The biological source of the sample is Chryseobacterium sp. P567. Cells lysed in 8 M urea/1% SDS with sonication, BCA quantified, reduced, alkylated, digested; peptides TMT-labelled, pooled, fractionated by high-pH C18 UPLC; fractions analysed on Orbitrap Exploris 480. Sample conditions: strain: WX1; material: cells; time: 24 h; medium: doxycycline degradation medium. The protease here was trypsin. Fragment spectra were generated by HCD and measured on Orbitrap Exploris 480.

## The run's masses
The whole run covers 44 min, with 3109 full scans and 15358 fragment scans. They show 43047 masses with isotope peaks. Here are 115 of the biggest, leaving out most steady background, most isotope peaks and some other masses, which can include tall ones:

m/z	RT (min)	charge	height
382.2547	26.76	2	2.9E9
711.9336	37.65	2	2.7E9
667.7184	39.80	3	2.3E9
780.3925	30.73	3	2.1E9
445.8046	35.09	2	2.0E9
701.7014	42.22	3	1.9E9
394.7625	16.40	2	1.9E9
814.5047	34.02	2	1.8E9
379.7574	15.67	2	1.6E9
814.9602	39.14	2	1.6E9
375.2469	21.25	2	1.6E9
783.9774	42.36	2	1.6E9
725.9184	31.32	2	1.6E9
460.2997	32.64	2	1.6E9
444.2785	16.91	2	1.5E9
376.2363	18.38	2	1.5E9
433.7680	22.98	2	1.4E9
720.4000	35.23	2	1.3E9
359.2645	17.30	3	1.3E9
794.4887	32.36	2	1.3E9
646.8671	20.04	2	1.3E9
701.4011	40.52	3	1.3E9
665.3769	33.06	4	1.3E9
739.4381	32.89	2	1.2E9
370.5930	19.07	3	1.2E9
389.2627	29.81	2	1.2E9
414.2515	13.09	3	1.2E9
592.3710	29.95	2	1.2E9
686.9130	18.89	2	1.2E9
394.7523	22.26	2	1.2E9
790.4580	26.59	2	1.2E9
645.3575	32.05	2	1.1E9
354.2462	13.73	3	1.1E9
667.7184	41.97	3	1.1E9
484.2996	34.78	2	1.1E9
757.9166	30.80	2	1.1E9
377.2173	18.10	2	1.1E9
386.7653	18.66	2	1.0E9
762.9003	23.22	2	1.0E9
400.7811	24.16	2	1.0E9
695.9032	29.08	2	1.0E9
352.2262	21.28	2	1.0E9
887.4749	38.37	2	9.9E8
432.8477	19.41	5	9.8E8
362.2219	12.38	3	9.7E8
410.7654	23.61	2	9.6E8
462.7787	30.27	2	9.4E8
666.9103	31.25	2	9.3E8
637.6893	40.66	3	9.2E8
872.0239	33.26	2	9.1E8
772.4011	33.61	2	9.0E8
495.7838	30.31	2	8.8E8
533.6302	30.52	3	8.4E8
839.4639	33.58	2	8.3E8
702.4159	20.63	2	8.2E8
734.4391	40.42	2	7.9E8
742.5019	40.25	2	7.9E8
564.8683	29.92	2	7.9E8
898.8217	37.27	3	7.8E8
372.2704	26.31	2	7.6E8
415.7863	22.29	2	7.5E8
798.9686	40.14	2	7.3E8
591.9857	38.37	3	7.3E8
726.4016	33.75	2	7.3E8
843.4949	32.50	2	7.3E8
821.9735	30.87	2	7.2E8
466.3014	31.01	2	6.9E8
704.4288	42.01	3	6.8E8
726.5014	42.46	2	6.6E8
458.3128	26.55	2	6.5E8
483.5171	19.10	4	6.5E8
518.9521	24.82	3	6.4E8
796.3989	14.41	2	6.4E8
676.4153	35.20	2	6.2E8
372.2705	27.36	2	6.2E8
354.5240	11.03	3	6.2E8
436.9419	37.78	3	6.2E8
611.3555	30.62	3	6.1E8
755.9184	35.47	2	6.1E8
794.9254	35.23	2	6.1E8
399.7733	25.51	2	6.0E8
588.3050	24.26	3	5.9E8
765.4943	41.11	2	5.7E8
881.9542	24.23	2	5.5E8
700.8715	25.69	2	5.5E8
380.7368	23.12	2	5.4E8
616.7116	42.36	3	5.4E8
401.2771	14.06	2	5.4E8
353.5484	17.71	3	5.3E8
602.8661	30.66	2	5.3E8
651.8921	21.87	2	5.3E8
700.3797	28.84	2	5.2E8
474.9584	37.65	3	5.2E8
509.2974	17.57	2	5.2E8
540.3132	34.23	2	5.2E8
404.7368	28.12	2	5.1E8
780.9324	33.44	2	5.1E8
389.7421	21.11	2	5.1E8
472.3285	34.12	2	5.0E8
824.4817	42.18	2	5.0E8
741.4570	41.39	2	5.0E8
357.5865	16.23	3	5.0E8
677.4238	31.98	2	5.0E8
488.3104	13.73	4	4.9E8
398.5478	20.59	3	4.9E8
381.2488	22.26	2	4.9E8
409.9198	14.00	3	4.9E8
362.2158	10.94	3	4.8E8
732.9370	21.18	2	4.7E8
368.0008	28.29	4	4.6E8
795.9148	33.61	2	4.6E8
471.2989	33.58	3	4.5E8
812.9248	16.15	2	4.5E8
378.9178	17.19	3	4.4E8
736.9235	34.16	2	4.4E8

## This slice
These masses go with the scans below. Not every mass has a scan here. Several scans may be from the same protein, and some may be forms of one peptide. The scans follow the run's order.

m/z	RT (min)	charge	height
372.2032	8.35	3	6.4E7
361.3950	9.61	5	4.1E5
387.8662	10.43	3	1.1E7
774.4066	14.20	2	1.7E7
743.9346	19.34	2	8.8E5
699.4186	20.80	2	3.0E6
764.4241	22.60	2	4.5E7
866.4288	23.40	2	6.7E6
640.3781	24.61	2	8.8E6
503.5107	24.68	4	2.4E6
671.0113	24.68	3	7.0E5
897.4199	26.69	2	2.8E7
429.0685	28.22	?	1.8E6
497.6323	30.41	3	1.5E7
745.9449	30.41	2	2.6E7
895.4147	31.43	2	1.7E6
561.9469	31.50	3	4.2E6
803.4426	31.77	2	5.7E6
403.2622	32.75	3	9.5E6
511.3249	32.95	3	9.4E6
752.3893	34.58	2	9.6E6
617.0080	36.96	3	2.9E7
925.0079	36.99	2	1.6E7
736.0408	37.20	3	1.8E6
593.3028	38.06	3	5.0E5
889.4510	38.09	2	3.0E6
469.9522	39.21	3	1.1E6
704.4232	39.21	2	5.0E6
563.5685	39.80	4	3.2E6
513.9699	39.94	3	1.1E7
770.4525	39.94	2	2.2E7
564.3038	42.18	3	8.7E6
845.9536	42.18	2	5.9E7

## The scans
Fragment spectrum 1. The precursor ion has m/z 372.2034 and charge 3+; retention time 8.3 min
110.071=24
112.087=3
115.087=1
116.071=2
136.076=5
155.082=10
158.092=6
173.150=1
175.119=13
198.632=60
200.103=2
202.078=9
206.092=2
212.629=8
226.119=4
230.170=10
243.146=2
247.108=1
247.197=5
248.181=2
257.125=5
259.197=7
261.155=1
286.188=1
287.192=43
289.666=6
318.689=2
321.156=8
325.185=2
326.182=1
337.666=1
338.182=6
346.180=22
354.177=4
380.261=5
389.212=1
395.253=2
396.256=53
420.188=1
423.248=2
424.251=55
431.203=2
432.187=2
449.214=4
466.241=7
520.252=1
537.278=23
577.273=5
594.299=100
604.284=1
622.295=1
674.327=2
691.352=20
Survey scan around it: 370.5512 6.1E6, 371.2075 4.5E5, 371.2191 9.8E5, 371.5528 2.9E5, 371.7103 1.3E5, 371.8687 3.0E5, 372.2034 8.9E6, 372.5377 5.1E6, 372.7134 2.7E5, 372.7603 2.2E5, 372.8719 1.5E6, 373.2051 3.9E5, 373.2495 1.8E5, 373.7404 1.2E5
What it could be:
- (tmt)-GHPGAQYR (confidence 99%)
From: Phosphomethylpyrimidine synthase (thiC, A0A411DNY9, Chryseobacterium indologenes)
Labelled peaks:
110.07 imm H
112.09 imm R-NH3
136.08 imm Y
155.08 int. PG
158.09 y1-NH3
175.12 y1
200.10 int. AQ
212.63 b2^2
226.12 int. PGA
230.17 tag ion
257.13 int. GAQ
259.20 a1
261.16 b3^2
287.19 b1
289.67 b4^2
321.16 y2-NH3
325.19 b5^2
337.67 y6-NH3^2
338.18 y2
346.18 y6^2
354.18 int. PGAQ
389.21 b6^2
396.26 a2
420.19 int. GAQY
424.25 b2
449.21 y3-NH3
466.24 y3
520.25 y4-NH3
537.28 y4
577.27 y5-NH3
594.30 y5
674.33 y6-NH3
691.35 y6

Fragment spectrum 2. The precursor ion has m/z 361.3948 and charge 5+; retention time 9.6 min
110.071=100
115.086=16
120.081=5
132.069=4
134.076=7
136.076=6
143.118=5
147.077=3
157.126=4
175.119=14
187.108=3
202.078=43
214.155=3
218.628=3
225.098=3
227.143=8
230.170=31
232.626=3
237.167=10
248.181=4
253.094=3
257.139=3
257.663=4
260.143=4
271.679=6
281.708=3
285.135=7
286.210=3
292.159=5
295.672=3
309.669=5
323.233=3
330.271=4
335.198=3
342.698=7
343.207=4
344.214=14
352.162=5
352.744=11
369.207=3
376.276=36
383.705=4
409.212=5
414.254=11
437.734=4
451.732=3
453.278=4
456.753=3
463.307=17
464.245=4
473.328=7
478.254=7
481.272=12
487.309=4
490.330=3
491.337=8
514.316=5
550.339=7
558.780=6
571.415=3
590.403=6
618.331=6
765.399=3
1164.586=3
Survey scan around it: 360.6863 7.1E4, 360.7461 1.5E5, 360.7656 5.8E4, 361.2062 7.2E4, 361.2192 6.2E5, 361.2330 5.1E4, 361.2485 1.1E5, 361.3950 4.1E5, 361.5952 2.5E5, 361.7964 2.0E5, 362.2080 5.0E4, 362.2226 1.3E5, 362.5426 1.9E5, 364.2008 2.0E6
What it could be:
- (tmt)-NHHFHVDHSSK(tmt) (confidence 99%)
From: Amino acid adenylation domain-containing protein (EU348_18460, A0A411DRQ5, Chryseobacterium indologenes)
Labelled peaks:
110.07 imm H
120.08 imm F
225.10 int. HS
230.17 tag ion
232.63 b2-NH3^2
253.09 int. DH
257.14 int. HF-CO
285.14 int. HF
309.67 b3^2
335.20 y4-H2O^2
344.21 b1
352.16 int. HVD
376.28 y1
451.73 b5^2
453.28 a2
463.31 y2
464.25 b2-NH3
481.27 b2
550.34 y3
558.78 b7^2
618.33 b3
765.40 b4

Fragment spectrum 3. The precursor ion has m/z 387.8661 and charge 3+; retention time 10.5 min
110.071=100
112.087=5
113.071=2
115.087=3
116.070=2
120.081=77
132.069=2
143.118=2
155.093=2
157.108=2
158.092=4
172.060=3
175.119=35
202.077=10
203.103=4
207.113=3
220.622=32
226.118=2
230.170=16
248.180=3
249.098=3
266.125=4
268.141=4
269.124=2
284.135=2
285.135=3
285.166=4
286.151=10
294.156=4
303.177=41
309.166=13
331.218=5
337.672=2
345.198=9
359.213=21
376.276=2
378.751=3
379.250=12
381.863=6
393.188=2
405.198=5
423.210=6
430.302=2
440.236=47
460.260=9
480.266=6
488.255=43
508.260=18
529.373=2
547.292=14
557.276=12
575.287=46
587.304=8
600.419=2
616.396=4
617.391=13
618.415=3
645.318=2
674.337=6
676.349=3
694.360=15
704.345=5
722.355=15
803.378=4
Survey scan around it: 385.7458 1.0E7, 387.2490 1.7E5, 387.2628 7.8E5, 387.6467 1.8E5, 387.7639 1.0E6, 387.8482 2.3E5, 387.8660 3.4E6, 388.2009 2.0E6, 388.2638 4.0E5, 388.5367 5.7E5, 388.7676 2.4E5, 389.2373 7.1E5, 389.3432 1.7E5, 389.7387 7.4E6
What it could be:
- (tmt)-EESFHQR (confidence 99%)
From: 1,2-phenylacetyl-CoA epoxidase subunit A (EU348_20025, A0A411DSI6, Chryseobacterium indologenes)
Labelled peaks:
110.07 imm H
112.09 imm R-NH3
120.08 imm F
157.11 y1-H2O
158.09 y1-NH3
175.12 y1
220.62 y3^2
230.17 tag ion
266.13 int. HQ
285.14 int. FH
285.17 y2-H2O
286.15 y2-NH3
294.16 y4^2
303.18 y2
331.22 a1
337.67 y5^2
359.21 b1
381.86 parent-H2O^3
393.19 y6-H2O^2
423.21 y3-NH3
440.24 y3
460.26 a2
488.26 b2
547.29 a3
557.28 b3-H2O
575.29 b3
587.30 y4
674.34 y5
694.36 a4
704.35 b4-H2O
722.36 b4
803.38 y6

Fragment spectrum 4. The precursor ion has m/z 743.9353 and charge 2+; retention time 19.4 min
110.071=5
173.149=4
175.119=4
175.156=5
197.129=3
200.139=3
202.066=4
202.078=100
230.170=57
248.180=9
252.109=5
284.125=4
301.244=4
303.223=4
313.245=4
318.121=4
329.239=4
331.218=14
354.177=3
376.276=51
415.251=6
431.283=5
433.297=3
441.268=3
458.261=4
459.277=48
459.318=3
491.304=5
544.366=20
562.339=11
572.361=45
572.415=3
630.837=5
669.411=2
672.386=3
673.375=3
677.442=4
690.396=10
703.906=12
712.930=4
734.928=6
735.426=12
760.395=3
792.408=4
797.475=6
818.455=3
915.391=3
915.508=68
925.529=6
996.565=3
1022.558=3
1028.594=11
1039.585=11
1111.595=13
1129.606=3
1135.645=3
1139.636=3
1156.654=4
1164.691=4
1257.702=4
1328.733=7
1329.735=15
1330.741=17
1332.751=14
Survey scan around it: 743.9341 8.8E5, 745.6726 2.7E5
What it could be:
- (tmt)-TQLPQQADK(tmt) (confidence 99%)
From: DUF916 domain-containing protein (EU348_00705, A0A411DTW3, Chryseobacterium indologenes)
Labelled peaks:
230.17 tag ion
303.22 a1
331.22 b1
354.18 int. PQQ
376.28 y1
431.28 a2
441.27 b2-H2O
458.26 y6^2
459.28 b2
491.30 y2
544.37 a3
562.34 y3
572.36 b3
669.41 b4
672.39 y4-H2O
673.38 y4-NH3
690.40 y4
734.93 parent-H2O^2
735.43 parent-NH3^2
797.48 b5
818.46 y5
915.51 y6
925.53 b6
996.57 b7
1028.59 y7
1111.60 b8
1139.64 y8-NH3
1156.65 y8

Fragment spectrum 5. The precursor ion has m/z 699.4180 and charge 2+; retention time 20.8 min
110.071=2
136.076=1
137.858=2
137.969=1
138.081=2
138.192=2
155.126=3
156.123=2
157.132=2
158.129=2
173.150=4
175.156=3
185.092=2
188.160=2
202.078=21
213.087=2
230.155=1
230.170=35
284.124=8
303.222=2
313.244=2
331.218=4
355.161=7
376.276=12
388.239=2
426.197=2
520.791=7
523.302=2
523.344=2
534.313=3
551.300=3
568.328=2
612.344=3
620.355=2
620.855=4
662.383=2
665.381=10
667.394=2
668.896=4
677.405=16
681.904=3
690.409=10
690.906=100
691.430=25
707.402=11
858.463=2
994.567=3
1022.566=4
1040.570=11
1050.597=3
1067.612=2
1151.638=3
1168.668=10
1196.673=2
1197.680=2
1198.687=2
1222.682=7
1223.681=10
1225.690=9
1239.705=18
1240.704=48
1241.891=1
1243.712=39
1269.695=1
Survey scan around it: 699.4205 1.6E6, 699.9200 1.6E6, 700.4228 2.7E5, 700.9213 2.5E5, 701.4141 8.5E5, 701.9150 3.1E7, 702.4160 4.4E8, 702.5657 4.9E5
What it could be:
- (tmt)-TGYRPAFK(tmt) (confidence 70%)
From: MBL fold metallo-hydrolase (EU348_02130, A0A411DI21, Chryseobacterium indologenes), if the peptide is right
Labelled peaks:
136.08 imm Y
230.17 tag ion
303.22 a1
331.22 b1
376.28 y1
388.24 b2
523.30 a3
523.34 y2
534.31 y7^2
551.30 b3
690.41 parent-H2O^2
690.91 parent-NH3^2
691.43 y4
707.40 b4
858.46 b6-NH3
994.57 a7
1022.57 b7
1050.60 y7-NH3
1067.61 y7

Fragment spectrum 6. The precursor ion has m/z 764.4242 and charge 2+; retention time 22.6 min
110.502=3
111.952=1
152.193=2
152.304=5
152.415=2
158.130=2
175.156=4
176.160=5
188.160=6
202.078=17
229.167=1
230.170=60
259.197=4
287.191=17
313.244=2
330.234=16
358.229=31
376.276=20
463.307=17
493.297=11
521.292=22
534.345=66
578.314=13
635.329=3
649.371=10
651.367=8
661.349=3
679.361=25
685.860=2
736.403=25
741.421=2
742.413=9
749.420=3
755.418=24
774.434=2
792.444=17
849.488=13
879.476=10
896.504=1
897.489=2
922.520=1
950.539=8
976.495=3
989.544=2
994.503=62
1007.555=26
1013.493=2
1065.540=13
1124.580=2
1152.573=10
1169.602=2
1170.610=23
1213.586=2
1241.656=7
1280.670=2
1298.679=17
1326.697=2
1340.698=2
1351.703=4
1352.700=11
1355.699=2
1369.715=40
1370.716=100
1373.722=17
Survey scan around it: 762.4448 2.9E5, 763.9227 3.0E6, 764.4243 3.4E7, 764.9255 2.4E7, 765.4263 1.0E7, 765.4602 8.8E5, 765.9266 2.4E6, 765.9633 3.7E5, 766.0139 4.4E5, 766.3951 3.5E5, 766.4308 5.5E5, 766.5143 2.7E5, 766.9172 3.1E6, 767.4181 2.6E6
What it could be:
- (tmt)-GAYGTLSDASK(tmt) (confidence 99%)
From: Carboxypeptidase-like regulatory domain-containing protein (EU348_13725, A0A411DP94, Chryseobacterium indologenes)
Labelled peaks:
230.17 tag ion
259.20 a1
287.19 b1
330.23 a2
358.23 b2
376.28 y1
463.31 y2
493.30 a3
521.29 b3
534.35 y3
578.31 b4
649.37 y4
651.37 a5
661.35 b5-H2O
679.36 b5
736.40 y5
755.42 parent-H2O^2
774.43 b6-H2O
792.44 b6
849.49 y6
879.48 b7
950.54 y7
976.50 b8-H2O
989.54 y8-H2O
994.50 b8
1007.56 y8
1065.54 b9
1124.58 a10
1152.57 b10
1170.61 y9
1241.66 y10

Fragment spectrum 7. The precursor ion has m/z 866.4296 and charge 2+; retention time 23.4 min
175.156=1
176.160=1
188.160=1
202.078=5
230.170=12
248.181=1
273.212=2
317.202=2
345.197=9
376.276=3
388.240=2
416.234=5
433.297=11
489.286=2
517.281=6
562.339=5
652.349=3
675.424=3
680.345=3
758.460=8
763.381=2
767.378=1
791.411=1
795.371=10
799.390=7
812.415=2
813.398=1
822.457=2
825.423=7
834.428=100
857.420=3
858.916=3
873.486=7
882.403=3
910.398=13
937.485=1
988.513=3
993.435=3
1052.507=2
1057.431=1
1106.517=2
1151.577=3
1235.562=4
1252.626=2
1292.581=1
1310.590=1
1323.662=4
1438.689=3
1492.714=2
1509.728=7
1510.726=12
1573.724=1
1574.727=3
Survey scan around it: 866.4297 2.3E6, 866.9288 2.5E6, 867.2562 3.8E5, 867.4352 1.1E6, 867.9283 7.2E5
What it could be:
- (tmt)-DATYDDM(ox)LEGK(tmt) (confidence 99%)
From: 1,2-phenylacetyl-CoA epoxidase subunit A (EU348_20025, A0A411DSI6, Chryseobacterium indologenes)
Labelled peaks:
230.17 tag ion
317.20 a1
345.20 b1
376.28 y1
388.24 a2
416.23 b2
433.30 y2
489.29 a3
517.28 b3
562.34 y3
652.35 a4
675.42 y4
680.35 b4
758.46 y5-CH4SO
767.38 a5
795.37 b5
822.46 y5
834.43 parent-CH4SO^2
857.42 parent-H2O^2
873.49 y6-CH4SO
882.40 a6
910.40 b6
937.49 y6
988.51 y7-CH4SO
993.44 b7-CH4SO
1052.51 y7
1057.43 b7
1106.52 b8-CH4SO
1151.58 y8-CH4SO
1235.56 b9-CH4SO
1252.63 y9-CH4SO
1292.58 b10-CH4SO
1323.66 y10-CH4SO

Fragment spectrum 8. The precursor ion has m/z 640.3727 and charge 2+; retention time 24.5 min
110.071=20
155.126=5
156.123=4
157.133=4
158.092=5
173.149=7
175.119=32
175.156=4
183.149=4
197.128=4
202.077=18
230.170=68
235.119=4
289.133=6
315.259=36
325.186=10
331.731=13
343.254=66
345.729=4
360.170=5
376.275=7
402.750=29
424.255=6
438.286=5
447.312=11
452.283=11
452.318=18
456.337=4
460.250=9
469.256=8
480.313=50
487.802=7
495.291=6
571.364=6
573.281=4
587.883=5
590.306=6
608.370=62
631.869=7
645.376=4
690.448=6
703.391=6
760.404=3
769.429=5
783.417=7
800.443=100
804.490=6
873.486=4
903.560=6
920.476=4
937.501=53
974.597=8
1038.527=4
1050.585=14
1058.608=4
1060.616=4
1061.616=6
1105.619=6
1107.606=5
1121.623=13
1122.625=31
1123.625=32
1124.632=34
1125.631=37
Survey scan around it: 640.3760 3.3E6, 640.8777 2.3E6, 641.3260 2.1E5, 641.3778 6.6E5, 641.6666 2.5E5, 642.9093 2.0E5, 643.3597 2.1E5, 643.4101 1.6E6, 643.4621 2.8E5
What it could be:
- (tmt)-IHPINVAMR (confidence 45%)
- (tmt)-LHPINVAMR (confidence 45%)
The sequence fits with Ile and with Leu.
From: Phosphomethylpyrimidine synthase (thiC, A0A411DNY9, Chryseobacterium indologenes)
Labelled peaks (top candidate):
110.07 imm H
158.09 y1-NH3
175.12 y1
230.17 tag ion
235.12 int. HP
289.13 y2-NH3
315.26 a1
325.19 int. PIN
343.25 b1
345.73 b4^2
360.17 y3-NH3
402.75 b5^2
424.26 int. PINV
452.28 b6^2
452.32 a2
469.26 y8^2
480.31 b2
487.80 b7^2
495.29 int. PINVA
573.28 y5-NH3
590.31 y5
631.87 parent-NH3^2
690.45 b4
703.39 y6
783.42 y7-NH3
800.44 y7
804.49 b5
903.56 b6
920.48 y8-NH3
937.50 y8
974.60 b7

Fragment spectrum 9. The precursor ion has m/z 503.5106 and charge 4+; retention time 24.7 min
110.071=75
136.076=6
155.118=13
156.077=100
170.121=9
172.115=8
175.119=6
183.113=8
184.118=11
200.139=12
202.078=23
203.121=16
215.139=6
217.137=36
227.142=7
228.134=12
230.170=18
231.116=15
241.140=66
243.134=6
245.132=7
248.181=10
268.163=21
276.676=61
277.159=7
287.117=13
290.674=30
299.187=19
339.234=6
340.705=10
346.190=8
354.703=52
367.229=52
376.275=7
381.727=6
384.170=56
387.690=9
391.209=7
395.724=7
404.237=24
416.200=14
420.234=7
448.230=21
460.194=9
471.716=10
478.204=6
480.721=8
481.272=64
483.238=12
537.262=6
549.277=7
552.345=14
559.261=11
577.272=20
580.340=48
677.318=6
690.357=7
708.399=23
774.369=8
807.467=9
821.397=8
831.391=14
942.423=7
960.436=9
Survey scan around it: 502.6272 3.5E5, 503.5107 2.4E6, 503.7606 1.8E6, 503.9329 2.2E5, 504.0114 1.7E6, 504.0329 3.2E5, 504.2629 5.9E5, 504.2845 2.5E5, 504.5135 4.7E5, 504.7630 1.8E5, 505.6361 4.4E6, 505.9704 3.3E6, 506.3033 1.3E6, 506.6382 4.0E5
What it could be:
- (tmt)-HNVQVMIEGPGHVPMH (confidence 99%)
From: Phosphomethylpyrimidine synthase (thiC, A0A411DNY9, Chryseobacterium indologenes)
Labelled peaks:
110.07 imm H
156.08 y1
184.12 b1^2
200.14 int. VQ-CO
203.12 int. VM-CO
215.14 int. IE-CO
217.14 int. MI-CO
228.13 int. VQ
230.17 tag ion
231.12 int. VM
241.14 b2^2
243.13 int. IE
245.13 int. MI
287.12 y2
290.67 b3^2
339.23 a1
346.19 b4-NH3^2
354.70 b4^2
367.23 b1
384.17 y3
387.69 y7^2
391.21 int. PGHV
395.72 b5-NH3^2
404.24 b5^2
416.20 y8^2
471.72 y9-H2O^2
480.72 y9^2
481.27 b2
483.24 y4
537.26 y10^2
552.35 a3
580.34 b3
677.32 y6
708.40 b4
774.37 y7
807.47 b5
831.39 y8
942.42 y9-H2O
960.44 y9

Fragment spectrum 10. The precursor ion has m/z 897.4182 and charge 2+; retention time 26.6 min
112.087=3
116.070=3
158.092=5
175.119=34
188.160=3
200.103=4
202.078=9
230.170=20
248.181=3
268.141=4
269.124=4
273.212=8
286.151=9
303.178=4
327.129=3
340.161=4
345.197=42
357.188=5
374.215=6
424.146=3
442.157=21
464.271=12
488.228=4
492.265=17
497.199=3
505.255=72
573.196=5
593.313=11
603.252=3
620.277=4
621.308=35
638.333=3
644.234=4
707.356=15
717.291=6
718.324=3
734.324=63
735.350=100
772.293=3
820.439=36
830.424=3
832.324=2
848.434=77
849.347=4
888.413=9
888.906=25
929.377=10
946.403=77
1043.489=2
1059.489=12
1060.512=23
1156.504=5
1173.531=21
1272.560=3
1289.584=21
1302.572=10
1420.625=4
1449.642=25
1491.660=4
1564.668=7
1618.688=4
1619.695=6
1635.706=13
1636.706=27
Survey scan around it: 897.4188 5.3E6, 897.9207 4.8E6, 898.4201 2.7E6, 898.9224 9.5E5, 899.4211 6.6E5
What it could be:
- (tmt)-DFENIPDNDMAQR (confidence 99%)
From: Aminotransferase class I/II-fold pyridoxal phosphate-dependent enzyme (EU348_21135, A0A411DT26, Chryseobacterium indologenes)
Labelled peaks:
112.09 imm R-NH3
158.09 y1-NH3
175.12 y1
200.10 int. AQ
230.17 tag ion
286.15 y2-NH3
303.18 y2
327.13 int. PDN
345.20 b1
357.19 y3-NH3
374.22 y3
442.16 int. PDND
464.27 a2
488.23 y4-NH3
492.27 b2
505.26 y4
573.20 int. PDNDM
593.31 a3
603.25 y5-NH3
620.28 y5
621.31 b3
644.23 int. PDNDMA
707.36 a4
717.29 y6-NH3
718.32 b4-NH3
734.32 y6
735.35 b4
820.44 a5
830.42 b5-H2O
832.32 y7-NH3
848.43 b5
849.35 y7
888.41 parent-H2O^2
888.91 parent-NH3^2
929.38 y8-NH3
946.40 y8
1043.49 b7-NH3
1059.49 y9
1060.51 b7
1156.50 y10-NH3
1173.53 y10
1272.56 b9-NH3
1289.58 b9
1302.57 y11
1420.63 b10
1449.64 y12
1491.66 b11

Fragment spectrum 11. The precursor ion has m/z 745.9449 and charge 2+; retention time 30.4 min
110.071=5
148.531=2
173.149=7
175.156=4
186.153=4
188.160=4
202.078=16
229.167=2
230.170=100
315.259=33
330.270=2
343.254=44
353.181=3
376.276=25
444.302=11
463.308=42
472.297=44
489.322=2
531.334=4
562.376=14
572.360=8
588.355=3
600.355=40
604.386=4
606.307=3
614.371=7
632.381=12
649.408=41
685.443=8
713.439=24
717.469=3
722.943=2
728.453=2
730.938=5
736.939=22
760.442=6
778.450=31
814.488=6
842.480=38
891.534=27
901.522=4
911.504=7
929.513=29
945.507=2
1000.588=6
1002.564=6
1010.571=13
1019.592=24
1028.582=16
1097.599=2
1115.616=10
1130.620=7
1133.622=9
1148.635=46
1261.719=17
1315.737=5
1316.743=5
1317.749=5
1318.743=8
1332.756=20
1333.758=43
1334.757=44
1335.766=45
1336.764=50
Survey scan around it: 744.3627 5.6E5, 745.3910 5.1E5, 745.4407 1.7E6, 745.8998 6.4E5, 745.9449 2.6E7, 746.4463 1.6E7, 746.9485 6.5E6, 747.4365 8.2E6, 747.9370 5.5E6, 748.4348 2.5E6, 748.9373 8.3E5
What it could be:
- (tmt)-IEQLESVSK(tmt) (confidence 99%)
From: Phosphomethylpyrimidine synthase (thiC, A0A411DNY9, Chryseobacterium indologenes)
Labelled peaks:
230.17 tag ion
315.26 a1
343.25 b1
376.28 y1
444.30 a2
463.31 y2
472.30 b2
562.38 y3
572.36 a3
600.36 b3
632.38 y4-NH3
649.41 y4
685.44 a4
713.44 b4
736.94 parent-H2O^2
760.44 y5-H2O
778.45 y5
814.49 a5
842.48 b5
891.53 y6
901.52 a6
911.50 b6-H2O
929.51 b6
1000.59 a7
1002.56 y7-NH3
1010.57 b7-H2O
1019.59 y7
1028.58 b7
1097.60 b8-H2O
1115.62 b8
1130.62 y8-H2O
1148.64 y8

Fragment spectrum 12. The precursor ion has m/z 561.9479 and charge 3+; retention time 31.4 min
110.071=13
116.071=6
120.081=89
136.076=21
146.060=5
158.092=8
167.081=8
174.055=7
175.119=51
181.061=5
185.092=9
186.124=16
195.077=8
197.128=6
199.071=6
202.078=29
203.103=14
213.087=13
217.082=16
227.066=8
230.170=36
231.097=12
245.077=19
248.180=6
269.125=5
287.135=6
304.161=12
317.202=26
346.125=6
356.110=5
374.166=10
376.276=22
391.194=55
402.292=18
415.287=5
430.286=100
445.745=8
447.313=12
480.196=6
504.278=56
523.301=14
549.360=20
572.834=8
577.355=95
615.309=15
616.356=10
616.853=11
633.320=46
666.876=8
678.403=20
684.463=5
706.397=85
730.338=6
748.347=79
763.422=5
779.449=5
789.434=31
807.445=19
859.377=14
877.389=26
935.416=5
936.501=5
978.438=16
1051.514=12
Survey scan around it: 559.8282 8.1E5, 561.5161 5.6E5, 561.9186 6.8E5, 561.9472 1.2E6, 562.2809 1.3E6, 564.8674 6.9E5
What it could be:
- (tmt)-SLFETEDELSER (confidence 99%)
From: DNA-binding response regulator (EG352_10920, A0AAD1DVU5, Chryseobacterium indologenes)
Labelled peaks:
120.08 imm F
158.09 y1-NH3
175.12 y1
199.07 int. SE-H2O
203.10 int. ET-CO
213.09 int. ET-H2O
217.08 int. SE
227.07 int. ED-H2O
230.17 tag ion
231.10 int. ET
245.08 int. ED
287.14 y2-NH3
304.16 y2
317.20 b1
346.13 int. TED
374.17 y3-NH3
391.19 y3
402.29 a2
430.29 b2
504.28 y4
549.36 a3
577.36 b3
615.31 y5-H2O
633.32 y5
678.40 a4
706.40 b4
730.34 y6-H2O
748.35 y6
779.45 a5
789.43 b5-H2O
807.45 b5
859.38 y7-H2O
877.39 y7
978.44 y8
1051.51 b7

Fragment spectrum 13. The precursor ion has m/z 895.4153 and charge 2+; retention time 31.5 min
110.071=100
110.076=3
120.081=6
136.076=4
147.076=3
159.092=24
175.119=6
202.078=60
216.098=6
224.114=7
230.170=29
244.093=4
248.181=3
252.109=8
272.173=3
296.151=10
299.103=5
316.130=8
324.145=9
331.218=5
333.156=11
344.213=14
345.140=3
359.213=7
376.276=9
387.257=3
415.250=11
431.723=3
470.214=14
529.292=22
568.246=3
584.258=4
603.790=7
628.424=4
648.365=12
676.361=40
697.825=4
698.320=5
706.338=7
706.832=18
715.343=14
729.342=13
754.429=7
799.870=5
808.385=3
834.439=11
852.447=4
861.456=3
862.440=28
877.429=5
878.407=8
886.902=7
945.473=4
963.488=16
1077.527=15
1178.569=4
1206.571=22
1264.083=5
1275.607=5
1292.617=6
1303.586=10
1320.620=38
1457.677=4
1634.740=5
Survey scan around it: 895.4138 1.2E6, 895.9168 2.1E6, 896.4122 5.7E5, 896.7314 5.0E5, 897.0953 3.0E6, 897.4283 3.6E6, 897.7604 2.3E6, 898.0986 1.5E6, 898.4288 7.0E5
What it could be:
- (tmt)-NANFWTNENHWQ (confidence 99%)
From: MBL fold metallo-hydrolase (EU348_02130, A0A411DI21, Chryseobacterium indologenes)
Labelled peaks:
110.07 imm H
120.08 imm F
147.08 y1
159.09 imm W
216.10 int. TN
224.11 int. NH-CO
230.17 tag ion
244.09 int. NE
252.11 int. NH
296.15 int. HW-CO
316.13 y2-NH3
324.15 int. HW
333.16 y2
344.21 b1
345.14 int. TNE
387.26 a2
415.25 b2
470.21 y3
529.29 b3
584.26 y4
648.37 a4
676.36 b4
729.34 b10^2
862.44 b5
886.90 parent-NH3^2
945.47 b6-H2O
963.49 b6
1077.53 b7
1206.57 b8
1292.62 a9
1303.59 b9-NH3
1320.62 b9
1457.68 b10

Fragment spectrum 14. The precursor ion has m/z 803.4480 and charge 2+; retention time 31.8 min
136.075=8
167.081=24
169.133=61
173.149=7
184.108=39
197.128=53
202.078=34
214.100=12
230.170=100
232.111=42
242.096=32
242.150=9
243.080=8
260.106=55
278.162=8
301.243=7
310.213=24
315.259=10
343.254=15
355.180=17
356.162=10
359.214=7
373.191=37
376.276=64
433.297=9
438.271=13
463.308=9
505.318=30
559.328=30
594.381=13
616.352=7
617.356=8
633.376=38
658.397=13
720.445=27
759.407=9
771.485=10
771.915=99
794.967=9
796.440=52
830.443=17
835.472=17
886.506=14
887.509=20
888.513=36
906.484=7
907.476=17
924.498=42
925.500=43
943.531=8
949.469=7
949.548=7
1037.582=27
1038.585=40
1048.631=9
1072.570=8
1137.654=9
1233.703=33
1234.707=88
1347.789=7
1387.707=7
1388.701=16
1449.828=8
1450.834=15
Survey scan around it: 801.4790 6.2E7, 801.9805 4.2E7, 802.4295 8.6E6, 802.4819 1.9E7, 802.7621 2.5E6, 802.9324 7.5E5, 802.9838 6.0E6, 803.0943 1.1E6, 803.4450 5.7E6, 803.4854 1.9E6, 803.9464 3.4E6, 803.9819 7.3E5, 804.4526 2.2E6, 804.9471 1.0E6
What it could be:
- QMLPVIQYQEK(tmt) (confidence 99%)
From: MBL fold metallo-hydrolase (EU348_02130, A0A411DI21, Chryseobacterium indologenes)
Labelled peaks:
136.08 imm Y
230.17 tag ion
232.11 a2
242.10 b2-H2O
243.08 b2-NH3
260.11 b2
310.21 int. LPV
355.18 b3-H2O
356.16 b3-NH3
373.19 b3
376.28 y1
438.27 int. PVIQ
505.32 y2
616.35 y3-NH3
617.36 y8^2
633.38 y3
796.44 y4
906.48 y5-H2O
907.48 y5-NH3
924.50 y5
925.50 y5 iso1
1037.58 y6
1233.70 y8

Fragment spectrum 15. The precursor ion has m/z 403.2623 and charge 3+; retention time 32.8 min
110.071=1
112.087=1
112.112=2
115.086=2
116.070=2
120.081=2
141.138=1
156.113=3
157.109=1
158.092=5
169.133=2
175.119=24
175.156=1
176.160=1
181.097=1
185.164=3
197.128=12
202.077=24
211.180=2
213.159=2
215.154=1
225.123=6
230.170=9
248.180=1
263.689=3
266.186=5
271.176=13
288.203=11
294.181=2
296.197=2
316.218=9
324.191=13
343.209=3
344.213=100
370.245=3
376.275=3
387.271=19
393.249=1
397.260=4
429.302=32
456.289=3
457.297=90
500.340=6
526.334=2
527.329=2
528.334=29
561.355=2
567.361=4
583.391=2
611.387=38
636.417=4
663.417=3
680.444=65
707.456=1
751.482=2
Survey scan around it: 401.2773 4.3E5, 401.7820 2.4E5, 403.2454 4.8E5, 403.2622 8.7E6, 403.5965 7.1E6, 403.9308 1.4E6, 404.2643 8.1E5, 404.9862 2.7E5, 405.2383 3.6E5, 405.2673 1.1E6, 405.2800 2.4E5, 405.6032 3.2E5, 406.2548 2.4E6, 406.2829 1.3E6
What it could be:
- (tmt)-NLAPT(-h2o)IVLR (confidence 85%)
From: Carboxypeptidase-like regulatory domain-containing protein (EU348_13725, A0A411DP94, Chryseobacterium indologenes)
Labelled peaks:
112.09 imm R-NH3
157.11 y1-H2O
158.09 y1-NH3
169.13 int. T(-h2o)I-CO
175.12 y1
181.10 int. PT(-h2o)
185.16 int. IV-CO
197.13 int. T(-h2o)I
213.16 int. IV
230.17 tag ion
271.18 y2-NH3
288.20 y2
294.18 int. PT(-h2o)I
296.20 int. T(-h2o)IV
316.22 a1
344.21 b1
370.25 y3-NH3
387.27 y3
393.25 int. PT(-h2o)IV
397.26 parent-H2O^3
429.30 a2
457.30 b2
500.34 a3
528.33 b3
583.39 y5
663.42 y6-NH3
680.44 y6
751.48 y7

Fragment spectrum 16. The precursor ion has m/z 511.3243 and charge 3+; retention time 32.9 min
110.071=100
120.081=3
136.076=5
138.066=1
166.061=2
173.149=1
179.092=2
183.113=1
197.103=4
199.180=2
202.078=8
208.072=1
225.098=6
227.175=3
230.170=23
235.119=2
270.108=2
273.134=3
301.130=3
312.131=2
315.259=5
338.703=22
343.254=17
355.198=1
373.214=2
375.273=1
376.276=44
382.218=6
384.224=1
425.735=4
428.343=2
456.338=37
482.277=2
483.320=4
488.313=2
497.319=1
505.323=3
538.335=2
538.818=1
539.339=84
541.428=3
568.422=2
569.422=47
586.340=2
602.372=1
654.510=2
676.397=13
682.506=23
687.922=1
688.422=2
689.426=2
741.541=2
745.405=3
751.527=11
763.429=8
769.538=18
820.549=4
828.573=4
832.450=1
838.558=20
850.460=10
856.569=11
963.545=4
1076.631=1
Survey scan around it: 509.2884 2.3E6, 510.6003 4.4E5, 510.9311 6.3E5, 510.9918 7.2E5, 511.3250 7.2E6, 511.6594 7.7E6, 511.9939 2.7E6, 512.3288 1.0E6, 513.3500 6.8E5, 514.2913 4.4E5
What it could be:
- (tmt)-IIILSSHYK(tmt) (confidence 99%)
From: DNA-binding response regulator (EG352_10920, A0AAD1DVU5, Chryseobacterium indologenes)
Labelled peaks:
110.07 imm H
136.08 imm Y
197.10 int. SH-CO
199.18 int. II-CO
225.10 int. SH
227.18 int. II
230.17 tag ion
273.13 int. HY-CO
301.13 int. HY
312.13 int. SSH
315.26 a1
338.70 y3^2
343.25 b1
373.21 y4-H2O^2
376.28 y1
382.22 y4^2
425.74 y5^2
428.34 a2
456.34 b2
482.28 y6^2
488.31 b7-H2O^2
497.32 b7^2
505.32 parent-H2O^3
538.82 y7^2
539.34 y2
541.43 a3
569.42 b3
654.51 a4
676.40 y3
682.51 b4
741.54 a5
751.53 b5-H2O
763.43 y4
769.54 b5
828.57 a6
832.45 y5-H2O
838.56 b6-H2O
850.46 y5
856.57 b6
963.55 y6
1076.63 y7

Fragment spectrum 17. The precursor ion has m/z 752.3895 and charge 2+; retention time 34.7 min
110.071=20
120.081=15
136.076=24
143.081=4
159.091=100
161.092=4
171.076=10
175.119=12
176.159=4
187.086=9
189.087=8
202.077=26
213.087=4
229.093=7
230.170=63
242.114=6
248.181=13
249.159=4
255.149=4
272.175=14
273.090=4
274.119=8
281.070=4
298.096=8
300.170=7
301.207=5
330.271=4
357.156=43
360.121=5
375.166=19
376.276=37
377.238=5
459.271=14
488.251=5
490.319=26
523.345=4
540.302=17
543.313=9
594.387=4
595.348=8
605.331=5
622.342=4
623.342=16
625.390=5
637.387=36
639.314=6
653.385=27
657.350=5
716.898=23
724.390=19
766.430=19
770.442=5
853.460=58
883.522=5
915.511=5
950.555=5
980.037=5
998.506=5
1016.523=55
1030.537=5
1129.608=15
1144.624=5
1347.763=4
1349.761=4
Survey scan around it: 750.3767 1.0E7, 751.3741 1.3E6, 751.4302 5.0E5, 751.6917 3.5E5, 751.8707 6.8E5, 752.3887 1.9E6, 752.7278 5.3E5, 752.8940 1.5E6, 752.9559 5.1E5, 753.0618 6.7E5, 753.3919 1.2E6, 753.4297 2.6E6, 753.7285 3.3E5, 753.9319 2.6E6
What it could be:
- TSWLYSEFNK(tmt) (confidence 99%)
From: dTDP-4-dehydrorhamnose reductase (rfbD, A0A411DNR5, Chryseobacterium indologenes)
Labelled peaks:
120.08 imm F
136.08 imm Y
159.09 imm W
161.09 a2
171.08 b2-H2O
189.09 b2
230.17 tag ion
272.18 int. WL-CO
274.12 int. SW
300.17 int. WL
357.16 b3-H2O
375.17 b3
376.28 y1
488.25 b4
490.32 y2
637.39 y3
766.43 y4
853.46 y5
998.51 y6-H2O
1016.52 y6
1129.61 y7

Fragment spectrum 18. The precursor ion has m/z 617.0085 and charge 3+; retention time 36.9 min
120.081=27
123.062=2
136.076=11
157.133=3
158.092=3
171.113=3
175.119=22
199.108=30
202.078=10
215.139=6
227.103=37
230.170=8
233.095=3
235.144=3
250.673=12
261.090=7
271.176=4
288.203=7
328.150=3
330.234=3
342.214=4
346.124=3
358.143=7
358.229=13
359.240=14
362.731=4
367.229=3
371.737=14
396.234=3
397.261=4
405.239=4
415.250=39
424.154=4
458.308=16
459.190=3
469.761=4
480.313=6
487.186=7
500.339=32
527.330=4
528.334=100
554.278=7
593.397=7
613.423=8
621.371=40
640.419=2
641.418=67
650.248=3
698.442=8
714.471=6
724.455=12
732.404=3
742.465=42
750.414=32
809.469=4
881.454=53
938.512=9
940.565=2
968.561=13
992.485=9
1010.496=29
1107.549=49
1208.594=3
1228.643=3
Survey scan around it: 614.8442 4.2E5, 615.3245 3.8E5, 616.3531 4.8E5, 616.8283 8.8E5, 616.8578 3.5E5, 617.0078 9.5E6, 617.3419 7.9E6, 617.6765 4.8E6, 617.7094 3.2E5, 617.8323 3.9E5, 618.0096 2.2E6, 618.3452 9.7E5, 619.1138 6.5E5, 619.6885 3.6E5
What it could be:
- (tmt)-QGIITPEMEYVAIR (confidence 99%)
From: Phosphomethylpyrimidine synthase (thiC, A0A411DNY9, Chryseobacterium indologenes)
Labelled peaks:
136.08 imm Y
158.09 y1-NH3
171.11 int. GI
175.12 y1
199.11 int. TP
215.14 int. IT
227.10 int. PE
230.17 tag ion
233.10 int. EM-CO
261.09 int. EM
271.18 y2-NH3
288.20 y2
328.15 int. TPE
330.23 a1
342.21 y3-NH3
358.14 int. PEM
358.23 b1
359.24 y3
415.25 b2
424.15 int. MEY
458.31 y4
459.19 int. TPEM
487.19 int. PEME
500.34 a3
528.33 b3
554.28 y9^2
613.42 a4
621.37 y5
641.42 b4
650.25 int. PEMEY
714.47 a5
724.46 b5-H2O
732.40 y6-H2O
742.47 b5
750.41 y6
881.45 y7
940.57 a7
968.56 b7
992.49 y8-H2O
1010.50 y8
1107.55 y9
1208.59 y10
1228.64 b9

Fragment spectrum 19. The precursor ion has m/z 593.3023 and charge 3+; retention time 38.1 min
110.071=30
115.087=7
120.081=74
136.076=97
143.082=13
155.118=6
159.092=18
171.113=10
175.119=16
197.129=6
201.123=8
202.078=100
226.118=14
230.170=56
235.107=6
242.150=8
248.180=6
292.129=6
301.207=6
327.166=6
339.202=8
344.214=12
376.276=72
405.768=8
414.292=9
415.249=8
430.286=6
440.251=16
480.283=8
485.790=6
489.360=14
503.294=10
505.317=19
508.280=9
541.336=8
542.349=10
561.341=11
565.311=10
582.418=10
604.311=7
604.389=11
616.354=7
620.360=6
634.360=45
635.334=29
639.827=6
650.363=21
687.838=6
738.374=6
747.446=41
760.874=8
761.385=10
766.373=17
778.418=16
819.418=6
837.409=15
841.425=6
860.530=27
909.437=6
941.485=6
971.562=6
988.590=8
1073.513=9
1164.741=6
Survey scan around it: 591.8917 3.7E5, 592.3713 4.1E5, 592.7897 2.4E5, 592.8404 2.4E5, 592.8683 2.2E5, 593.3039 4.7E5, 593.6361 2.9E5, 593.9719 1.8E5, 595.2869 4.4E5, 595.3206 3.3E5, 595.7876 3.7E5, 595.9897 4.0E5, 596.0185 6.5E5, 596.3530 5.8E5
What it could be:
- (tmt)-NAYGMAYQFLQSR (confidence 95%)
From: MsnO8 family LLM class oxidoreductase (EG352_01180, A0AAD0YTV0, Chryseobacterium indologenes)
Labelled peaks:
120.08 imm F
136.08 imm Y
175.12 y1
230.17 tag ion
292.13 int. AYG
344.21 b1
415.25 b2
503.29 y4
635.33 b4
650.36 y5
738.37 a5
761.39 y6-NH3
766.37 b5
778.42 y6
837.41 b6
941.49 y7

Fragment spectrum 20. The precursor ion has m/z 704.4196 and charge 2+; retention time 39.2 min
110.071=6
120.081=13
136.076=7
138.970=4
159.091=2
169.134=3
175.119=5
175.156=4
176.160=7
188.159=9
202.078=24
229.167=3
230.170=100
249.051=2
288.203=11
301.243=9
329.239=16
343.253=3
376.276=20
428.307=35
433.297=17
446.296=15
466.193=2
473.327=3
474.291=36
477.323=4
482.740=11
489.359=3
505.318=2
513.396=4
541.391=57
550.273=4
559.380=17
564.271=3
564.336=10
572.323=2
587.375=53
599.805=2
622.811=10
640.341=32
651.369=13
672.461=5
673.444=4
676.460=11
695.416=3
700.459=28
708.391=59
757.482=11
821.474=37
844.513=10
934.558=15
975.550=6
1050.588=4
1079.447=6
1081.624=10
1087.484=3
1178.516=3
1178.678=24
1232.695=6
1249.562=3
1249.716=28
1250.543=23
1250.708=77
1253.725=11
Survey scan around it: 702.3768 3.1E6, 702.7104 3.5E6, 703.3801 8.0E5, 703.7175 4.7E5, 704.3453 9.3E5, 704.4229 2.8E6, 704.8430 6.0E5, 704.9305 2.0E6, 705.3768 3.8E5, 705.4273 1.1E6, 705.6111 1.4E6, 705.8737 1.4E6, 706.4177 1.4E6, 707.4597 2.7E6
What it could be:
- (tmt)-PFLIGSMGK(tmt) (confidence 90%)
From: Carboxypeptidase-like regulatory domain-containing protein (EU348_13725, A0A411DP94, Chryseobacterium indologenes)
Labelled peaks:
120.08 imm F
230.17 tag ion
376.28 y1
433.30 y2
446.30 a2
474.29 b2
559.38 a3
564.34 y3
587.38 b3
651.37 y4
672.46 a4
695.42 parent-H2O^2
700.46 b4
708.39 y5
757.48 b5
821.47 y6
844.51 b6
934.56 y7
975.55 b7
1081.62 y8

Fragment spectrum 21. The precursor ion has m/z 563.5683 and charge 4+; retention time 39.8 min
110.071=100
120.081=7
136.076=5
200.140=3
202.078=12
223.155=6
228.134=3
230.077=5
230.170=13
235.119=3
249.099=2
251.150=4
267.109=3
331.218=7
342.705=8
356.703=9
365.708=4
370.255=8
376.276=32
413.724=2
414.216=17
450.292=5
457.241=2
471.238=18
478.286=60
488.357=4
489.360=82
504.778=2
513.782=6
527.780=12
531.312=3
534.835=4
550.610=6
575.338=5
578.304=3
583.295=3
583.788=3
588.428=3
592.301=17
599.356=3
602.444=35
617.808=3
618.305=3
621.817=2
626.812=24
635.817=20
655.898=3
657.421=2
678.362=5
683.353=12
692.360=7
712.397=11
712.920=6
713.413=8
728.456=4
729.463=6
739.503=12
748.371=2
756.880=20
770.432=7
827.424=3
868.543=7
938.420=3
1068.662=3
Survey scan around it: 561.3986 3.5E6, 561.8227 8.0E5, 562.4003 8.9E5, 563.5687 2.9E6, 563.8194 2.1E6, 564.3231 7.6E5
What it could be:
- (tmt)-TFPHN(deam)NLESLEHILK(tmt) (confidence 90%)
- (tmt)-TFPHNN(deam)LESLEHILK(tmt) (confidence 5%)
Same sequence; the site is what is uncertain.
From: Aminotransferase class I/II-fold pyridoxal phosphate-dependent enzyme (EU348_21135, A0A411DT26, Chryseobacterium indologenes)
Labelled peaks (top candidate):
110.07 imm H
120.08 imm F
200.14 int. NL-CO
223.16 int. HI-CO
228.13 int. NL
230.08 int. N(deam)N
230.17 tag ion
235.12 int. PH
249.10 int. EH-H2O
251.15 int. HI
267.11 int. EH
331.22 b1
356.70 b4^2
370.26 y4^2
376.28 y1
414.22 b5^2
450.29 a2
471.24 b6^2
478.29 b2
489.36 y2
527.78 b7^2
534.84 y7^2
550.61 b12^3
575.34 b3
583.30 b8-H2O^2
583.79 b8-NH3^2
592.30 b8^2
599.36 y8^2
602.44 y3
626.81 b9-H2O^2
635.82 b9^2
655.90 y9^2
683.35 b10-H2O^2
692.36 b10^2
712.40 b4
712.92 y10^2
739.50 y4
748.37 b11-NH3^2
756.88 b11^2
770.43 y11^2
827.42 b5
868.54 y5
1068.66 y7

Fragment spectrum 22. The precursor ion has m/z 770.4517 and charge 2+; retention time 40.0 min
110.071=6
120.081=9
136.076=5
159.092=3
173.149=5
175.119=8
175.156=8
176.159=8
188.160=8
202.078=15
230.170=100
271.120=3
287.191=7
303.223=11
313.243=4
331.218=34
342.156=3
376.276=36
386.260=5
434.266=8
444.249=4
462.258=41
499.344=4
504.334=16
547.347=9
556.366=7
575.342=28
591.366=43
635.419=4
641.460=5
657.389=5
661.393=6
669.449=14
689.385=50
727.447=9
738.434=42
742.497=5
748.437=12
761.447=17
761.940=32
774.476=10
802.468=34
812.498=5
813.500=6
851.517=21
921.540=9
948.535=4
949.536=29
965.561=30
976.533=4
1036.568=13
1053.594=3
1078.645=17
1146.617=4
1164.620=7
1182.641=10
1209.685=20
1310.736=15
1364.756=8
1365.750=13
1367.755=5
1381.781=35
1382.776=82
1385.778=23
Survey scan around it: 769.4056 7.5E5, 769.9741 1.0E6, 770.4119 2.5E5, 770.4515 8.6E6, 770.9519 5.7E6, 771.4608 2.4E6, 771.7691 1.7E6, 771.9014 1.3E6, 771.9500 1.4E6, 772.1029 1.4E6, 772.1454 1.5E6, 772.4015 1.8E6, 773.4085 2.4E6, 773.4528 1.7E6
What it could be:
- (tmt)-TMLNLFSQK(tmt) (confidence 99%)
From: dTDP-4-dehydrorhamnose reductase (rfbD, A0A411DNR5, Chryseobacterium indologenes)
Labelled peaks:
120.08 imm F
230.17 tag ion
303.22 a1
331.22 b1
376.28 y1
434.27 a2
444.25 b2-H2O
462.26 b2
504.33 y2
547.35 a3
575.34 b3
591.37 y3
661.39 a4
689.39 b4
738.43 y4
761.45 parent-H2O^2
761.94 parent-NH3^2
774.48 a5
802.47 b5
851.52 y5
921.54 a6
948.54 y6-NH3
949.54 b6
965.56 y6
1036.57 b7
1078.65 y7
1146.62 b8-H2O
1164.62 b8
1209.69 y8

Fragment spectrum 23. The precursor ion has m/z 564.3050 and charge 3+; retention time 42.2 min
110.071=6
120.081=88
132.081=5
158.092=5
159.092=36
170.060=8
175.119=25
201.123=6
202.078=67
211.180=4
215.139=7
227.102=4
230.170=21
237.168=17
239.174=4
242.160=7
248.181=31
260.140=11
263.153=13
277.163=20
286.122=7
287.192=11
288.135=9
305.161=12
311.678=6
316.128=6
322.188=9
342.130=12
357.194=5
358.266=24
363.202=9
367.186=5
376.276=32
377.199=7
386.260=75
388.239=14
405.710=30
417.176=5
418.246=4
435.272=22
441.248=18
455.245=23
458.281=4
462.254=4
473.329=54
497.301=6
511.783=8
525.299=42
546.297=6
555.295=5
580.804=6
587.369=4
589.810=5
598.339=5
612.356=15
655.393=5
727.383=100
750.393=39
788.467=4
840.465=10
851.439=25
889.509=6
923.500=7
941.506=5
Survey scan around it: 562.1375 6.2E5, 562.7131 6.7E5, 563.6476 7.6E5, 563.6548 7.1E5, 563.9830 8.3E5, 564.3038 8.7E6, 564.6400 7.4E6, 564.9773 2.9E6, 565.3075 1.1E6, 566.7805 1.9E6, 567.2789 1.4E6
What it could be:
- (tmt)-GVPEDLTWEIFR (confidence 99%)
From: Phosphomethylpyrimidine synthase (thiC, A0A411DNY9, Chryseobacterium indologenes)
Labelled peaks:
120.08 imm F
158.09 y1-NH3
159.09 imm W
175.12 y1
215.14 int. LT
227.10 int. PE
230.17 tag ion
260.14 int. TW-CO
287.19 b1
288.14 int. TW
305.16 y2-NH3
316.13 int. WE
322.19 y2
342.13 int. PED
358.27 a2
367.19 y5-NH3^2
386.26 b2
417.18 int. TWE
418.25 y3-NH3
435.27 y3
612.36 b4
727.38 b5
750.39 y5
840.47 b6
851.44 y6
923.50 b7-H2O
941.51 b7

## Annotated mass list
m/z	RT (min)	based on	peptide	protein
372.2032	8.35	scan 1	(tmt)-GHPGAQYR	thiC
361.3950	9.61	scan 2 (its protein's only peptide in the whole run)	(tmt)-NHHFHVDHSSK(tmt)	Amino acid adenylation domain-containing protein (A0A411DRQ5) (rests on one peptide)
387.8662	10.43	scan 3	(tmt)-EESFHQR	1,2-phenylacetyl-CoA epoxidase subunit A (A0A411DSI6)
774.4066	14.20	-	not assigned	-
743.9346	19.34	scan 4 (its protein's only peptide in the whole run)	(tmt)-TQLPQQADK(tmt)	DUF916 domain-containing protein (A0A411DTW3) (rests on one peptide)
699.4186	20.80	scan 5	(tmt)-TGYRPAFK(tmt) (uncertain)	MBL fold metallo-hydrolase (A0A411DI21), if the peptide is right
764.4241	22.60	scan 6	(tmt)-GAYGTLSDASK(tmt)	Carboxypeptidase-like regulatory domain-containing protein (A0A411DP94)
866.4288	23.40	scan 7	(tmt)-DATYDDM(ox)LEGK(tmt)	1,2-phenylacetyl-CoA epoxidase subunit A (A0A411DSI6)
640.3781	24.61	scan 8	(tmt)-IHPINVAMR (I or L uncertain)	thiC
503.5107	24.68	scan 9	(tmt)-HNVQVMIEGPGHVPMH	thiC
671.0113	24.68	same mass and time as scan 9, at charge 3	(tmt)-HNVQVMIEGPGHVPMH	thiC
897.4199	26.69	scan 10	(tmt)-DFENIPDNDMAQR	Aminotransferase class I/II-fold pyridoxal phosphate-dependent enzyme (A0A411DT26)
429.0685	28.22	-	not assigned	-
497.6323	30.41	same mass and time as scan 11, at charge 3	(tmt)-IEQLESVSK(tmt)	thiC
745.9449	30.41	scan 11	(tmt)-IEQLESVSK(tmt)	thiC
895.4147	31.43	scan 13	(tmt)-NANFWTNENHWQ	MBL fold metallo-hydrolase (A0A411DI21)
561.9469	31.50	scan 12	(tmt)-SLFETEDELSER	DNA-binding response regulator (A0AAD1DVU5)
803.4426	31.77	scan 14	QMLPVIQYQEK(tmt)	MBL fold metallo-hydrolase (A0A411DI21)
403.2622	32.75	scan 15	(tmt)-NLAPT(-h2o)IVLR	Carboxypeptidase-like regulatory domain-containing protein (A0A411DP94)
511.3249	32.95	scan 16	(tmt)-IIILSSHYK(tmt)	DNA-binding response regulator (A0AAD1DVU5)
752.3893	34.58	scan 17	TSWLYSEFNK(tmt)	rfbD
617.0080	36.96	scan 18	(tmt)-QGIITPEMEYVAIR	thiC
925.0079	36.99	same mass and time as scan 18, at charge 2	(tmt)-QGIITPEMEYVAIR	thiC
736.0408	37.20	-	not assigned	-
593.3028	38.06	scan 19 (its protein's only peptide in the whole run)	(tmt)-NAYGMAYQFLQSR	MsnO8 family LLM class oxidoreductase (A0AAD0YTV0) (rests on one peptide)
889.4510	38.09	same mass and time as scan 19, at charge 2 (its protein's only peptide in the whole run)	(tmt)-NAYGMAYQFLQSR	MsnO8 family LLM class oxidoreductase (A0AAD0YTV0) (rests on one peptide)
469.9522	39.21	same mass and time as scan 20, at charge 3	(tmt)-PFLIGSMGK(tmt)	Carboxypeptidase-like regulatory domain-containing protein (A0A411DP94)
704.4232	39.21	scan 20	(tmt)-PFLIGSMGK(tmt)	Carboxypeptidase-like regulatory domain-containing protein (A0A411DP94)
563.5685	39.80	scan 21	(tmt)-TFPHN(deam)NLESLEHILK(tmt) (site uncertain)	Aminotransferase class I/II-fold pyridoxal phosphate-dependent enzyme (A0A411DT26)
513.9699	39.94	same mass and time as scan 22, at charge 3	(tmt)-TMLNLFSQK(tmt)	rfbD
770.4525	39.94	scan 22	(tmt)-TMLNLFSQK(tmt)	rfbD
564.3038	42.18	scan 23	(tmt)-GVPEDLTWEIFR	thiC
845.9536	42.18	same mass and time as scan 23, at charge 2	(tmt)-GVPEDLTWEIFR	thiC

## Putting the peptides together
- Scans 1, 8, 9, 11, 18 and 23: 6 peptides of Phosphomethylpyrimidine synthase (thiC, A0A411DNY9, Chryseobacterium indologenes). These scans cover residues 22-30, 134-147, 152-160, 287-298, 408-423 and 511-518 of its 603 residues.
- Scans 3 and 7: 2 peptides of 1,2-phenylacetyl-CoA epoxidase subunit A (EU348_20025, A0A411DSI6, Chryseobacterium indologenes). These scans cover residues 95-105 and 158-164 of its 312 residues.
- Scans 6, 15 and 20: 3 peptides of Carboxypeptidase-like regulatory domain-containing protein (EU348_13725, A0A411DP94, Chryseobacterium indologenes). These scans cover residues 659-667, 692-700 and 781-791 of its 855 residues.
- Scans 10 and 21: 2 peptides of Aminotransferase class I/II-fold pyridoxal phosphate-dependent enzyme (EU348_21135, A0A411DT26, Chryseobacterium indologenes). These scans cover residues 12-24 and 174-188 of its 418 residues.
- Scans 12 and 16: 2 peptides of DNA-binding response regulator (EG352_10920, A0AAD1DVU5, Chryseobacterium indologenes). These scans cover residues 85-93 and 152-163 of its 225 residues.
- Scans 13 and 14: 2 peptides of MBL fold metallo-hydrolase (EU348_02130, A0A411DI21, Chryseobacterium indologenes). These scans cover residues 127-138 and 196-206 of its 288 residues. Scan 5 may belong here too.
- Scans 17 and 22: 2 peptides of dTDP-4-dehydrorhamnose reductase (rfbD, A0A411DNR5, Chryseobacterium indologenes). These scans cover residues 151-160 and 165-173 of its 287 residues.